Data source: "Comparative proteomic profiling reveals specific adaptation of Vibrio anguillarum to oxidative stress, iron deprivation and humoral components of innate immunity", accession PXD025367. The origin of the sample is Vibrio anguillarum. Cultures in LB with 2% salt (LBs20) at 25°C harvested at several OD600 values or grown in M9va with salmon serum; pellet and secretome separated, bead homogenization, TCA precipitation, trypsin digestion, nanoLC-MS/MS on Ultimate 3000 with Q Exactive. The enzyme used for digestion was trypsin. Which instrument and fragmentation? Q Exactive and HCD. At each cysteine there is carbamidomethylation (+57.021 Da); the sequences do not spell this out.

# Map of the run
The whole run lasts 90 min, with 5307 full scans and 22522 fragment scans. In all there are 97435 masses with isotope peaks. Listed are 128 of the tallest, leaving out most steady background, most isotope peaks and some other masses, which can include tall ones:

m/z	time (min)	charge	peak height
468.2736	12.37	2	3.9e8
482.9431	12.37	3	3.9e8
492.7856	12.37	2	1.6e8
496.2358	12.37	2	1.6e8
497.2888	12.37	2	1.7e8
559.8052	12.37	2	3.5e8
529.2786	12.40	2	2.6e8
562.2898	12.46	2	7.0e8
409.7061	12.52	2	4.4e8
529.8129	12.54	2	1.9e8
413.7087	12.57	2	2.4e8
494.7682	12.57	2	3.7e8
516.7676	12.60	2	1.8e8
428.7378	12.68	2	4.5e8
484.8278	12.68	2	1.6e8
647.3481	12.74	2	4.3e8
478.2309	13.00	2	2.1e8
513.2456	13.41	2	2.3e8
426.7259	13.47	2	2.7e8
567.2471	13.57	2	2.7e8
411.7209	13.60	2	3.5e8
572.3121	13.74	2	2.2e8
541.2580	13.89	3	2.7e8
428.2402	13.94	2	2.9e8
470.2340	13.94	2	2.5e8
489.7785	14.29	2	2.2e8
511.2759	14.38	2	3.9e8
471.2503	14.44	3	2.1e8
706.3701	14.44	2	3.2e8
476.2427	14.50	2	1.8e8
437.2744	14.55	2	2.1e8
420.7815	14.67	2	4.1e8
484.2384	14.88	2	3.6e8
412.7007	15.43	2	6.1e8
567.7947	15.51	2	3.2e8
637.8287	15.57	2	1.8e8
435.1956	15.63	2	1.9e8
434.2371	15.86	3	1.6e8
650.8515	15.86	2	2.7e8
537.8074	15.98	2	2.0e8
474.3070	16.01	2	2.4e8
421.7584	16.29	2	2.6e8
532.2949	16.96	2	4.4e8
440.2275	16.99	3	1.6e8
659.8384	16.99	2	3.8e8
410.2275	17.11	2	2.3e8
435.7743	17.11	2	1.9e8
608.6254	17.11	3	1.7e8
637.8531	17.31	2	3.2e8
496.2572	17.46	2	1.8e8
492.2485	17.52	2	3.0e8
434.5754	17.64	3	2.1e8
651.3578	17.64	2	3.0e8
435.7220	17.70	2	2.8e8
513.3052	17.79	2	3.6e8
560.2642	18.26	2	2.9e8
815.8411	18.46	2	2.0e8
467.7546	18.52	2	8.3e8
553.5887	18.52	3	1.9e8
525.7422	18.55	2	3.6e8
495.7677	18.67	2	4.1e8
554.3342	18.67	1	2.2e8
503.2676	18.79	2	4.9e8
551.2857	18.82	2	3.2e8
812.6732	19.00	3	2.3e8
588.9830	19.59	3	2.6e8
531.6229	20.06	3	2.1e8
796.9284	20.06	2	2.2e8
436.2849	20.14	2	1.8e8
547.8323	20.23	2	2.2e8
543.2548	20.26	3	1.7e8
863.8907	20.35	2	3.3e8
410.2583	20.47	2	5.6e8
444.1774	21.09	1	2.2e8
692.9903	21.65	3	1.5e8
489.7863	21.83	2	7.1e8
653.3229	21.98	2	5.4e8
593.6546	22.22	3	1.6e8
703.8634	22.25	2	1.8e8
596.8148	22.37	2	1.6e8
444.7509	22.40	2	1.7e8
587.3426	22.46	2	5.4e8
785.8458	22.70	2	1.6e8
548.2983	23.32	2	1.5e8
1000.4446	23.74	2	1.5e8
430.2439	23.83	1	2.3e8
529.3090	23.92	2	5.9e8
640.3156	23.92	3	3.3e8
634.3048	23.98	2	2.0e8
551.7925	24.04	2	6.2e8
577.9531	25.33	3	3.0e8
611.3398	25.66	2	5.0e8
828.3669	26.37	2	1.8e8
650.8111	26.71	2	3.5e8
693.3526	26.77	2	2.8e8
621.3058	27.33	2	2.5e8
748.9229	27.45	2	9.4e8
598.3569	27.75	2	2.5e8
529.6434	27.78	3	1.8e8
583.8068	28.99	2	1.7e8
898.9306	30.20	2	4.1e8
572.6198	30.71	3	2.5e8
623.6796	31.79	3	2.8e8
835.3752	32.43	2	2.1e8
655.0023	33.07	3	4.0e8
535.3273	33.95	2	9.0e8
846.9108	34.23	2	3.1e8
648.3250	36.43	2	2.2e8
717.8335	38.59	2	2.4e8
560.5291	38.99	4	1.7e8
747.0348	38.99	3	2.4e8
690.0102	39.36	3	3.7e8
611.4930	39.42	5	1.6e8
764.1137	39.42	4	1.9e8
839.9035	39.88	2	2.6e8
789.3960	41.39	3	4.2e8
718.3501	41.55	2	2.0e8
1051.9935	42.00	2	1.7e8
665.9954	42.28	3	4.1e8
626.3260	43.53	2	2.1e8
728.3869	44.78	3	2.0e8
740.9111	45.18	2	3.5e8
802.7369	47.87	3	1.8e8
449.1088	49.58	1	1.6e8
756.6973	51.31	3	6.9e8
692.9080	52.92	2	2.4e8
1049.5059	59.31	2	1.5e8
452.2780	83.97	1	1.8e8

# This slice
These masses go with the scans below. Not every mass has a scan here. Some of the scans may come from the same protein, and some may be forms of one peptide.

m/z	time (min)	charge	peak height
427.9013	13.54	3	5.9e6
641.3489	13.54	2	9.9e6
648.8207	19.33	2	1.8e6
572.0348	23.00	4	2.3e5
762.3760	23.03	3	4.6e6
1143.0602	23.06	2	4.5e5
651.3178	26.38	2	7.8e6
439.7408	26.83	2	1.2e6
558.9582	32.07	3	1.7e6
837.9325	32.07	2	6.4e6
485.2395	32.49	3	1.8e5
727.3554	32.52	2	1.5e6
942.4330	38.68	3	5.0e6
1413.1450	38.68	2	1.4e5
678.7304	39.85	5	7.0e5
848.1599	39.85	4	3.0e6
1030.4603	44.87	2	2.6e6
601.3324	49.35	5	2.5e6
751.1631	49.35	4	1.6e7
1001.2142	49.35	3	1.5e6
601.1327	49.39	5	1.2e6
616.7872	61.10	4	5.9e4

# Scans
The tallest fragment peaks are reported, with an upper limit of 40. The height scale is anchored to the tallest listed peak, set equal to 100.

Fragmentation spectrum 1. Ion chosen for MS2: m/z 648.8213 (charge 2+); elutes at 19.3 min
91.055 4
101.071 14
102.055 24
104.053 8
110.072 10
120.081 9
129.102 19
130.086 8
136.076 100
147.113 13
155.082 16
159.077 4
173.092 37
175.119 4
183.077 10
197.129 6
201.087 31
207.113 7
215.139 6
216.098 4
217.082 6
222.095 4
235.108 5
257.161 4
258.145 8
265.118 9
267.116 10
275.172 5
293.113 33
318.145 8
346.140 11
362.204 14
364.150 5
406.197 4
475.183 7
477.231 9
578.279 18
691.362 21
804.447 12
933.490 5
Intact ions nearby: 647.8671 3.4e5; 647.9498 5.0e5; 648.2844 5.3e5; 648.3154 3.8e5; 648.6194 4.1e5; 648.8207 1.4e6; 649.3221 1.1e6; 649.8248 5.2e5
Peptide candidates:
  EAYEILTDSQK - 99%
Interpreted peaks: 136.076 (immonium Y); 173.092 (a2); 293.113 (internal-YE); 201.087 (b2); 102.055 (a1); 691.362 (y6); 129.102 (y1-H2O); 578.279 (y5); 362.204 (y3); 101.071 (immonium Q); 147.113 (y1); 804.447 (y7); 346.140 (b3-H2O); 183.077 (b2-H2O); 265.118 (internal-YE-CO); 477.231 (y4); 130.086 (y1-NH3); 258.145 (y2-NH3); 207.113 (internal-AY-CO); 475.183 (b4-H2O); 197.129 (internal-LT-H2O); 215.139 (internal-LT); 217.082 (internal-TD); 235.108 (internal-AY); 275.172 (y2); 364.150 (b3); 933.490 (y8); 257.161 (y2-H2O); 216.098 (internal-SQ); 406.197 (internal-YEI)

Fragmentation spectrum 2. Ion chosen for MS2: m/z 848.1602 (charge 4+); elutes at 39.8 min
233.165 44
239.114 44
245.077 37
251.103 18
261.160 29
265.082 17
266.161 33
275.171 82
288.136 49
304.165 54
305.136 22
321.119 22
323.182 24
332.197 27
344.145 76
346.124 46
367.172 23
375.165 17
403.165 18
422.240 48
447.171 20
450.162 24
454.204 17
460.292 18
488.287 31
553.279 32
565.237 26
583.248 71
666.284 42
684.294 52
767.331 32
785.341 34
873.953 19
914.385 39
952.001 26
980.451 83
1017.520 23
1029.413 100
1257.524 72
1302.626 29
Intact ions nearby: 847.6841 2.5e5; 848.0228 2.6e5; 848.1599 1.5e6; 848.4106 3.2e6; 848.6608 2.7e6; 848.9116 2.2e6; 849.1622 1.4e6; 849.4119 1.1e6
Peptide candidates:
  HTQSETTEDLDVMGVFIAIGHKPNTDMFAGK - 99%
Interpreted peaks: 1029.413 (b9); 980.451 (y9); 275.171 (y3); 344.145 (internal-DLD); 1257.524 (b11); 583.248 (b5); 304.165 (internal-GVF); 684.294 (b6); 288.136 (internal-VMG); 422.240 (y4); 346.124 (internal-TED); 233.165 (internal-FI-CO); 239.114 (b2); 666.284 (b6-H2O); 914.385 (b8); 245.077 (internal-ED); 785.341 (b7); 266.161 (internal-HK); 553.279 (y5); 767.331 (b7-H2O); 1302.626 (y12); 261.160 (internal-FI); 332.197 (internal-FIA); 565.237 (b5-H2O); 952.001 (y18^2); 323.182 (internal-GHK); 1017.520 (y19^2); 367.172 (b3); 447.171 (internal-TTED); 873.953 (y16^2); 403.165 (internal-DVMG); 454.204 (b4)

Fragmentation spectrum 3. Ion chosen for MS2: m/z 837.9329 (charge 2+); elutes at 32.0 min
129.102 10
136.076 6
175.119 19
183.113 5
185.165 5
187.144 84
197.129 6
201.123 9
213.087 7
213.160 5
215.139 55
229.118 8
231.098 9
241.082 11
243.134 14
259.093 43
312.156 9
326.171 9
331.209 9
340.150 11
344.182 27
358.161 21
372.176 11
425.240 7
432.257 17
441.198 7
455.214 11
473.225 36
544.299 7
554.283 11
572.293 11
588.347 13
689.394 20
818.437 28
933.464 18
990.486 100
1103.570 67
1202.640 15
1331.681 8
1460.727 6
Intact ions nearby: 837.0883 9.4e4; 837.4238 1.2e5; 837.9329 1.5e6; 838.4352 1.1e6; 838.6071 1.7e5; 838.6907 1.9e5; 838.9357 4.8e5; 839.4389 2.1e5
Peptide candidates:
  TLEEVLGDETGVTGVR - 99%
Interpreted peaks: 990.486 (y10); 187.144 (a2); 1103.570 (y11); 215.139 (b2); 259.093 (internal-EE); 473.225 (b4); 818.437 (y8); 344.182 (b3); 358.161 (internal-EEV); 689.394 (y7); 175.119 (y1); 933.464 (y9); 432.257 (y4); 1202.640 (y12); 243.134 (internal-LE); 588.347 (y6); 241.082 (internal-EE-H2O); 572.293 (b5); 372.176 (internal-LEE); 340.150 (internal-EEV-H2O); 554.283 (b5-H2O); 455.214 (b4-H2O); 201.123 (internal-VT); 231.098 (internal-ET); 331.209 (y3); 326.171 (b3-H2O); 229.118 (internal-EV); 1331.681 (y13); 213.087 (internal-ET-H2O); 544.299 (a5); 197.129 (b2-H2O); 1460.727 (y14); 183.113 (internal-VT-H2O); 185.165 (internal-VL-CO); 213.160 (internal-VL)

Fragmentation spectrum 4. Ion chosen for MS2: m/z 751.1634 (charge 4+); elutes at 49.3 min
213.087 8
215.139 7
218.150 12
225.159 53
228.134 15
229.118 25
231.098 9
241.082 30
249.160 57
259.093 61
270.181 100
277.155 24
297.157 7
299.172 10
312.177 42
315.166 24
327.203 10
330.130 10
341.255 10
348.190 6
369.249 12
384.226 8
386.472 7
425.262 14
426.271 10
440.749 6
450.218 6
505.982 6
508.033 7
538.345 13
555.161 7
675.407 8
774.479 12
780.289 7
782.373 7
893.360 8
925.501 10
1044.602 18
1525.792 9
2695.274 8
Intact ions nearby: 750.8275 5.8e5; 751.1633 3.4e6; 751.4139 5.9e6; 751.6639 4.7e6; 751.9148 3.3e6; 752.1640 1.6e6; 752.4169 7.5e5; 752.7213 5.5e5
Peptide candidates:
  VAVVGGGNTAVEEALYLSNIAAQVHLIHR - 90%
Interpreted peaks: 270.181 (b3); 312.177 (y2); 315.166 (internal-LSN); 1044.602 (y9); 425.262 (y3); 538.345 (y4); 774.479 (y6); 369.249 (b4); 341.255 (a4); 299.172 (internal-NIA); 925.501 (b11); 330.130 (internal-EEA); 426.271 (b5); 327.203 (internal-AVVG); 384.226 (internal-IAAQ); 675.407 (y5); 297.157 (internal-LSN-H2O); 348.190 (internal-ALY)

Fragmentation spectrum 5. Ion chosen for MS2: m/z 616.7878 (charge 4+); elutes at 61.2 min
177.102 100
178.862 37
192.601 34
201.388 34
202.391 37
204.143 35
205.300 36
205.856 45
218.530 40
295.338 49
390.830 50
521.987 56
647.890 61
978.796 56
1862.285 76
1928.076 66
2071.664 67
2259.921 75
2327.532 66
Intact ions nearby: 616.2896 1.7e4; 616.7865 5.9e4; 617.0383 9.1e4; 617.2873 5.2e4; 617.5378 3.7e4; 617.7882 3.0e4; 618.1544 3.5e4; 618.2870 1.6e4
Peptide candidates: none found

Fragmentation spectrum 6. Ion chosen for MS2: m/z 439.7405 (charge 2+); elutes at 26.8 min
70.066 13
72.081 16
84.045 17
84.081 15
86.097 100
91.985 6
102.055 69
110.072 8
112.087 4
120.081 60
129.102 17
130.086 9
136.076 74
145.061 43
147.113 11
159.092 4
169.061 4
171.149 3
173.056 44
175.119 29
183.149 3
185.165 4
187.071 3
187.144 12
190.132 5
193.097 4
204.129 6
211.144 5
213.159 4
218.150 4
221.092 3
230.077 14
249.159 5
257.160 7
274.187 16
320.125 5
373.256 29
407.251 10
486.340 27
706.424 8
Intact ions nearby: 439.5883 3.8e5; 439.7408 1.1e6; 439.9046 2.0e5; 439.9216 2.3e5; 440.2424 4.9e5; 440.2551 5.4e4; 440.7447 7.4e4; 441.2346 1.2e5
Peptide candidates:
  [Carbamyl]-EGYIVVR - 90%
Interpreted peaks: 86.097 (immonium L/I); 136.076 (immonium Y); 102.055 (immonium E); 173.056 (b1); 145.061 (a1); 175.119 (y1); 373.256 (y3); 486.340 (y4); 84.045 (immonium E-H2O); 274.187 (y2); 72.081 (immonium V); 230.077 (b2); 706.424 (y6); 257.160 (y2-NH3); 185.165 (internal-IV-CO); 193.097 (internal-GY-CO); 213.159 (internal-IV); 112.087 (immonium R-NH3); 221.092 (internal-GY)

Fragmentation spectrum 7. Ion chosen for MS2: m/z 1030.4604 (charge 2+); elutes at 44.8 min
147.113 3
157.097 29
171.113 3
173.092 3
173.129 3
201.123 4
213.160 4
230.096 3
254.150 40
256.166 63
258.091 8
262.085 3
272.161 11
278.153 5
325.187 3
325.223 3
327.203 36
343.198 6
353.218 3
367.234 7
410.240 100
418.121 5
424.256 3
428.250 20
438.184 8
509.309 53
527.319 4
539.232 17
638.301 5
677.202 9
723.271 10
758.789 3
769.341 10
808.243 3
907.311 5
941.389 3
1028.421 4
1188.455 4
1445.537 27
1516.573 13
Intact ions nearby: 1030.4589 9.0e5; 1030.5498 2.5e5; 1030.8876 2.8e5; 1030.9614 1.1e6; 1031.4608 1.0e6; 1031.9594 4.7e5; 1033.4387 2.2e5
Peptide candidates: not identified

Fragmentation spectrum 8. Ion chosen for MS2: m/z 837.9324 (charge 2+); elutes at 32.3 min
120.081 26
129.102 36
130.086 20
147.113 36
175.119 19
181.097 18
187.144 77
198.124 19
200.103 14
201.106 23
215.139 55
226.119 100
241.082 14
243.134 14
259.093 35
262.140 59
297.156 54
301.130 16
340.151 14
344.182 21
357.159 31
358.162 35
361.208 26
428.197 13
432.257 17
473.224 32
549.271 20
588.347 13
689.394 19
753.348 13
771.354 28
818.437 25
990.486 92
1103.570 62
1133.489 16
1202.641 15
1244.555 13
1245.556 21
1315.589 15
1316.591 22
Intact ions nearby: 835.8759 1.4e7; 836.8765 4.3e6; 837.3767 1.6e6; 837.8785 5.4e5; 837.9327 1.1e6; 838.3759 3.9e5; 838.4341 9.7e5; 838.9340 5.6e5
Same precursor as scan 3 and at about the same time. Shared peaks include scan 3's y1, y4, y6, y7, y8, y10, y11 and y12.
Peptide candidates:
  TLEEVLGDETGVTGVR - 99%
Interpreted peaks: 990.486 (y10); 187.144 (a2); 1103.570 (y11); 215.139 (b2); 358.162 (internal-EEV); 473.224 (b4); 818.437 (y8); 344.182 (b3); 689.394 (y7); 175.119 (y1); 432.257 (y4); 1202.641 (y12); 340.151 (internal-EEV-H2O); 588.347 (y6)

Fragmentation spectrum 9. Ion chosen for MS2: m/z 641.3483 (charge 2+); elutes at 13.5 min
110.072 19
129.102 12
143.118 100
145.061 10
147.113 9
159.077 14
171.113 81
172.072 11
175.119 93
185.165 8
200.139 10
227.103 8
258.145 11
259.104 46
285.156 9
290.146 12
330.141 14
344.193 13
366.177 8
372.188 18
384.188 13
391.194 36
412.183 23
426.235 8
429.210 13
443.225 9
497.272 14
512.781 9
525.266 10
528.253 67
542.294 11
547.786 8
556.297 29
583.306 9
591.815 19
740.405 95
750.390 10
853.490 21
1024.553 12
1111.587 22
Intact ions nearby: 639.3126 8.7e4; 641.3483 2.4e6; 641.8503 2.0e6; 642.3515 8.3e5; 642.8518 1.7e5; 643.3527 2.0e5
Peptide candidates:
  VASGNIVLHTDR - 99%
Interpreted peaks: 143.118 (a2); 740.405 (y6); 175.119 (y1); 171.113 (b2); 528.253 (y4); 259.104 (internal-SGN); 391.194 (y3); 556.297 (y10^2); 412.183 (b5-NH3); 1111.587 (y10); 853.490 (y7); 110.072 (immonium H); 591.815 (y11^2); 372.188 (internal-SGNI); 159.077 (internal-AS); 330.141 (internal-ASGN); 429.210 (b5); 290.146 (y2); 1024.553 (y9); 172.072 (internal-GN); 542.294 (b6); 258.145 (b3); 525.266 (b6-NH3); 145.061 (internal-SG); 512.781 (y9^2); 285.156 (internal-GNI); 583.306 (y11-NH3^2); 547.786 (y10-NH3^2)

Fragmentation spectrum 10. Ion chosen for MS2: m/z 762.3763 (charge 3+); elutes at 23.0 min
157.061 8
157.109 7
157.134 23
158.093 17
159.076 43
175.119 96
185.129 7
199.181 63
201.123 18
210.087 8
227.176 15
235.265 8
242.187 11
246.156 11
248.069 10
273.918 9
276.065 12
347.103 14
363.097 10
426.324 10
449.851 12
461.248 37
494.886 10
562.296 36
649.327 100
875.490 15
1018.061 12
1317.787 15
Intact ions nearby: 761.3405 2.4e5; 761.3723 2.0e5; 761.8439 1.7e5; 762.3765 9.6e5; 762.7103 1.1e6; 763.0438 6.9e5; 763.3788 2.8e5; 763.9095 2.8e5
Peptide candidates:
  LKGDSAEYSCDALIISTGASAR - 90%
Interpreted peaks: 649.327 (y7); 175.119 (y1); 199.181 (internal-LI-CO); 159.076 (internal-SA); 461.248 (y5); 562.296 (y6); 157.134 (internal-AL-CO); 201.123 (internal-IS); 158.093 (y1-NH3); 875.490 (y9); 227.176 (internal-LI); 347.103 (internal-CDA); 276.065 (internal-CD); 246.156 (y2); 242.187 (b2); 363.097 (internal-SCD); 248.069 (internal-SC); 185.129 (internal-AL); 157.109 (y1-H2O)

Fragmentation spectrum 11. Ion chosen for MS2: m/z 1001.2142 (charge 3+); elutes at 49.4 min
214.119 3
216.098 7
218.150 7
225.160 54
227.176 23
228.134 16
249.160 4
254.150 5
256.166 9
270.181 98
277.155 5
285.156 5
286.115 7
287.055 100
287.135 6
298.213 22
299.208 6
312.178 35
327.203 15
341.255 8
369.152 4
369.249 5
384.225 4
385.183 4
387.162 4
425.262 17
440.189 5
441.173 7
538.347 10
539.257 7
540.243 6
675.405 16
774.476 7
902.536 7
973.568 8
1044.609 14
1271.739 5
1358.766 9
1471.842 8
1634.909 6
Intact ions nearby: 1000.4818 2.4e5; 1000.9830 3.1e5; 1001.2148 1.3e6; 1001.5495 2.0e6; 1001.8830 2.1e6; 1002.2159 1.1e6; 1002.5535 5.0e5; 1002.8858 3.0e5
Same neutral mass as scan 4, in a different charge state and at about the same time. Recurring here: scan 4's b3, b4, y2, y3, y4, y5, y6 and y9.
Peptide candidates:
  VAVVGGGNTAVEEALYLSNIAAQVHLIHR - 99%
Interpreted peaks: 270.181 (b3); 312.178 (y2); 227.176 (internal-LI); 425.262 (y3); 675.405 (y5); 228.134 (internal-NI); 327.203 (internal-AVVG); 1044.609 (y9); 538.347 (y4); 1358.766 (y12); 256.166 (internal-VVG); 973.568 (y8); 1471.842 (y13); 341.255 (a4); 774.476 (y6); 902.536 (y7); 216.098 (internal-NT); 286.115 (internal-GGGN); 1634.909 (y14); 287.135 (internal-NTA); 277.155 (internal-LY); 1271.739 (y11); 369.249 (b4); 384.225 (internal-IAAQ); 249.160 (internal-LY-CO); 214.119 (internal-VGG)

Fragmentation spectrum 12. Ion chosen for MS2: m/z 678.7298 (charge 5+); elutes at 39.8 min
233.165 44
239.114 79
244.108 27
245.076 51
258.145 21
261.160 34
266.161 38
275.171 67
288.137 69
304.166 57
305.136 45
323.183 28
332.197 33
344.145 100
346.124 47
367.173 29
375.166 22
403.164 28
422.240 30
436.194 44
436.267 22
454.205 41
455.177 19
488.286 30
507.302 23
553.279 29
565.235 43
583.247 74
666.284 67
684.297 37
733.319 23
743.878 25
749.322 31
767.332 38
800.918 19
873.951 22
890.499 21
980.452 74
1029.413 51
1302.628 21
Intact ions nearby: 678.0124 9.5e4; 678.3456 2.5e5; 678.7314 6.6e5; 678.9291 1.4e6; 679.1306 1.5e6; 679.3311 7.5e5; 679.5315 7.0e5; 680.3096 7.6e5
Same neutral mass as scan 2, in a different charge state and at about the same time. The peaks in common include that scan's b6, b9, y3, y4, y5, y9, y12 and y16^2.
Peptide candidates:
  HTQSETTEDLDVMGVFIAIGHKPNTDMFAGK - 90%
Interpreted peaks: 344.145 (internal-DLD); 239.114 (b2); 583.247 (b5); 980.452 (y9); 288.137 (internal-VMG); 666.284 (b6-H2O); 275.171 (y3); 304.166 (internal-GVF); 245.076 (internal-ED); 1029.413 (b9); 346.124 (internal-TED); 233.165 (internal-FI-CO); 436.194 (b4-H2O); 565.235 (b5-H2O); 454.205 (b4); 767.332 (b7-H2O); 266.161 (internal-HK); 684.297 (b6); 261.160 (internal-FI); 332.197 (internal-FIA); 422.240 (y4); 553.279 (y5); 367.173 (b3); 323.183 (internal-GHK); 403.164 (internal-DVMG); 743.878 (y14^2); 436.267 (internal-IGHK); 873.951 (y16^2); 258.145 (y3-NH3); 1302.628 (y12)

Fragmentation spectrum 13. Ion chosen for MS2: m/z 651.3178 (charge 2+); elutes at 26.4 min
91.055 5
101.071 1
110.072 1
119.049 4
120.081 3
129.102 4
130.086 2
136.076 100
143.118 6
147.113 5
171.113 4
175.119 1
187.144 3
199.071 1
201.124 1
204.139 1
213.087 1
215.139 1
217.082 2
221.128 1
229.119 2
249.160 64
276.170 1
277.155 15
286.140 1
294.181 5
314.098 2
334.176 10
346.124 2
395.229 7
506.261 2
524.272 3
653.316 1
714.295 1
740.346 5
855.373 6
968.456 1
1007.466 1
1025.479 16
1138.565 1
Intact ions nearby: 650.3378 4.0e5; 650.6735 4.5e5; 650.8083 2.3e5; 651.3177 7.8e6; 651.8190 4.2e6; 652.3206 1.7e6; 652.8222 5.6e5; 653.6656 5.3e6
Peptide candidates:
  YLGLDSEETFK - 99%
Interpreted peaks: 136.076 (immonium Y); 249.160 (a2); 1025.479 (y9); 277.155 (b2); 334.176 (b3); 395.229 (y3); 855.373 (y7); 143.118 (internal-LG-CO); 740.346 (y6); 147.113 (y1); 294.181 (y2); 129.102 (y1-H2O); 171.113 (internal-LG); 524.272 (y4); 120.081 (immonium F); 229.119 (internal-LD); 130.086 (y1-NH3); 217.082 (internal-SE); 506.261 (y4-H2O); 346.124 (internal-SEE); 968.456 (y8); 201.124 (internal-LD-CO); 1138.565 (y10); 286.140 (internal-GLD); 653.316 (y5); 276.170 (y2-H2O); 1007.466 (y9-H2O); 199.071 (internal-SE-H2O)

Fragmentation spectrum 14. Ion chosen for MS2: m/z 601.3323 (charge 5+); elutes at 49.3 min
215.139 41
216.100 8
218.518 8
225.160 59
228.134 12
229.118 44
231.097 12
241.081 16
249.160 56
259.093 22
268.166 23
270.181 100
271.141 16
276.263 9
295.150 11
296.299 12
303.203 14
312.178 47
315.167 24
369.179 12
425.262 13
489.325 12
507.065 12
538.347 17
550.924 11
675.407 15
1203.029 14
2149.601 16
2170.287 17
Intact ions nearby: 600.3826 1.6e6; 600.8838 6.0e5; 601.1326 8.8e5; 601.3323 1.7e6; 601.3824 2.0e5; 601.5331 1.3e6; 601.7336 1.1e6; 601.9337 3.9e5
Peptide candidates:
  VAVVGGGNTAVEEALYLSNIAAQVHLIHR as its M+1 isotope - 55%
Interpreted peaks: 270.181 (b3); 312.178 (y2); 315.167 (internal-LSN); 538.347 (y4); 271.141 (internal-AAQ); 675.407 (y5); 425.262 (y3); 295.150 (y2-NH3)

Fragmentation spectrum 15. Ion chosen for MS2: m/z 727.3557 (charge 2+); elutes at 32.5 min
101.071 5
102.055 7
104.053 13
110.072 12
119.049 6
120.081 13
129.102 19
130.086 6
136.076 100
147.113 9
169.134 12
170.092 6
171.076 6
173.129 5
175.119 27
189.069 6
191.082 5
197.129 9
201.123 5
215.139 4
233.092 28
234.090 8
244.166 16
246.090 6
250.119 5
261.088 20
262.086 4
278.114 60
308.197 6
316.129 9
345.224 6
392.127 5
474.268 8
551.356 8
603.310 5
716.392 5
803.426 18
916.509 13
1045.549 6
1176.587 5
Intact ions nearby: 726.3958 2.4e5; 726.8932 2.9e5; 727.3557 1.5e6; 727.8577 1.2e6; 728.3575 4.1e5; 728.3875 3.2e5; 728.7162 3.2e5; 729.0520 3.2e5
Peptide candidates:
  YNMELSLEEAVR - 99%
Interpreted peaks: 136.076 (immonium Y); 278.114 (b2); 175.119 (y1); 261.088 (b2-NH3); 803.426 (y7); 104.053 (immonium M); 916.509 (y8); 474.268 (y4); 102.055 (immonium E); 246.090 (internal-NM); 345.224 (y3); 1045.549 (y9); 201.123 (internal-LS); 250.119 (a2); 392.127 (b3-NH3); 173.129 (internal-LS-CO); 1176.587 (y10); 603.310 (y5); 716.392 (y6)

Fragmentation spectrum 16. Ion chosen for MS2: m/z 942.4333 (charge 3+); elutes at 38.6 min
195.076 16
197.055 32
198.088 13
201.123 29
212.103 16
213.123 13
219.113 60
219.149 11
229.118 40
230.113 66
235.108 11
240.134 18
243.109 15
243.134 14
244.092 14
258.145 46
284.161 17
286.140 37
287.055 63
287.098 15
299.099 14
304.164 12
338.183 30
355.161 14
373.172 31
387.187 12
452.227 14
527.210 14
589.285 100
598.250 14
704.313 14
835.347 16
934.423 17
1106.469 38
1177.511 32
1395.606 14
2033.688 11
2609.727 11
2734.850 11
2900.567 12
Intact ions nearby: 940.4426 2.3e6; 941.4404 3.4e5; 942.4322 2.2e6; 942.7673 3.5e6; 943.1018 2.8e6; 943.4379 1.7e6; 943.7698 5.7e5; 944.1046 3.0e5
Peptide candidates:
  SGLDGNATQTSIEGVFAAGDVMDHNYR - 90%
Interpreted peaks: 589.285 (y4); 230.113 (internal-TQ); 219.113 (internal-FA); 258.145 (b3); 229.118 (internal-LD); 1106.469 (y9); 286.140 (internal-GLD); 1177.511 (y10); 373.172 (b4); 338.183 (y2); 201.123 (internal-SI); 240.134 (b3-H2O); 934.423 (y7); 212.103 (internal-TQ-H2O); 835.347 (y6); 243.109 (internal-GNA); 287.098 (internal-DGN); 527.210 (b6-NH3); 243.134 (internal-IE); 355.161 (b4-H2O); 1395.606 (y12); 452.227 (y3); 598.250 (b7-NH3); 244.092 (internal-AGD); 704.313 (y5); 387.187 (internal-SIEG); 304.164 (internal-GVF)

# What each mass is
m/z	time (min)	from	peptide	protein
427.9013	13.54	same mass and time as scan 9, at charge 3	VASGNIVLHTDR	trxB
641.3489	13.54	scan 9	VASGNIVLHTDR	trxB
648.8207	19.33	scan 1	EAYEILTDSQK	dnaJ
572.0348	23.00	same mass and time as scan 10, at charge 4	LKGDSAEYSCDALIISTGASAR	trxB
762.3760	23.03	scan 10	LKGDSAEYSCDALIISTGASAR	trxB
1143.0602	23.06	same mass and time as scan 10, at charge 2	LKGDSAEYSCDALIISTGASAR	trxB
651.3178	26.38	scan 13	YLGLDSEETFK	trxB
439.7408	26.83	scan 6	[Carbamyl]-EGYIVVR	trxB
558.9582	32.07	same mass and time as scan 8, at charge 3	TLEEVLGDETGVTGVR	trxB
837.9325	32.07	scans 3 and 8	TLEEVLGDETGVTGVR	trxB
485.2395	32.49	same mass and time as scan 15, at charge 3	YNMELSLEEAVR	dnaJ
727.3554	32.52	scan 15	YNMELSLEEAVR	dnaJ
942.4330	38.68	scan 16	SGLDGNATQTSIEGVFAAGDVMDHNYR	trxB
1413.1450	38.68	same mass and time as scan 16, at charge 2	SGLDGNATQTSIEGVFAAGDVMDHNYR	trxB
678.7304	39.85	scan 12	HTQSETTEDLDVMGVFIAIGHKPNTDMFAGK	trxB
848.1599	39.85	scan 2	HTQSETTEDLDVMGVFIAIGHKPNTDMFAGK	trxB
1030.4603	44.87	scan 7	unknown	-
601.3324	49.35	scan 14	VAVVGGGNTAVEEALYLSNIAAQVHLIHR as its M+1 isotope (uncertain)	trxB, if the peptide is right
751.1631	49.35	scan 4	VAVVGGGNTAVEEALYLSNIAAQVHLIHR	trxB
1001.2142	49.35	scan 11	VAVVGGGNTAVEEALYLSNIAAQVHLIHR	trxB
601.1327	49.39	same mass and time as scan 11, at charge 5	VAVVGGGNTAVEEALYLSNIAAQVHLIHR	trxB
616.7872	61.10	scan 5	unknown	-

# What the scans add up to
- Scans 1 and 15: 2 peptides of Chaperone protein DnaJ (dnaJ, A0A289GAN4). These scans cover residues 52-62 and 123-134 of its 380 residues.
- Scans 2, 3, 4, 6, 8, 9, 10, 11, 12, 13 and 16: 8 peptides of Thioredoxin reductase (trxB, A0AAW4ARH1). These scans cover residues 97-129, 149-177, 195-222, 225-255 and 260-293 of its 319 residues. Scan 14 may belong here too.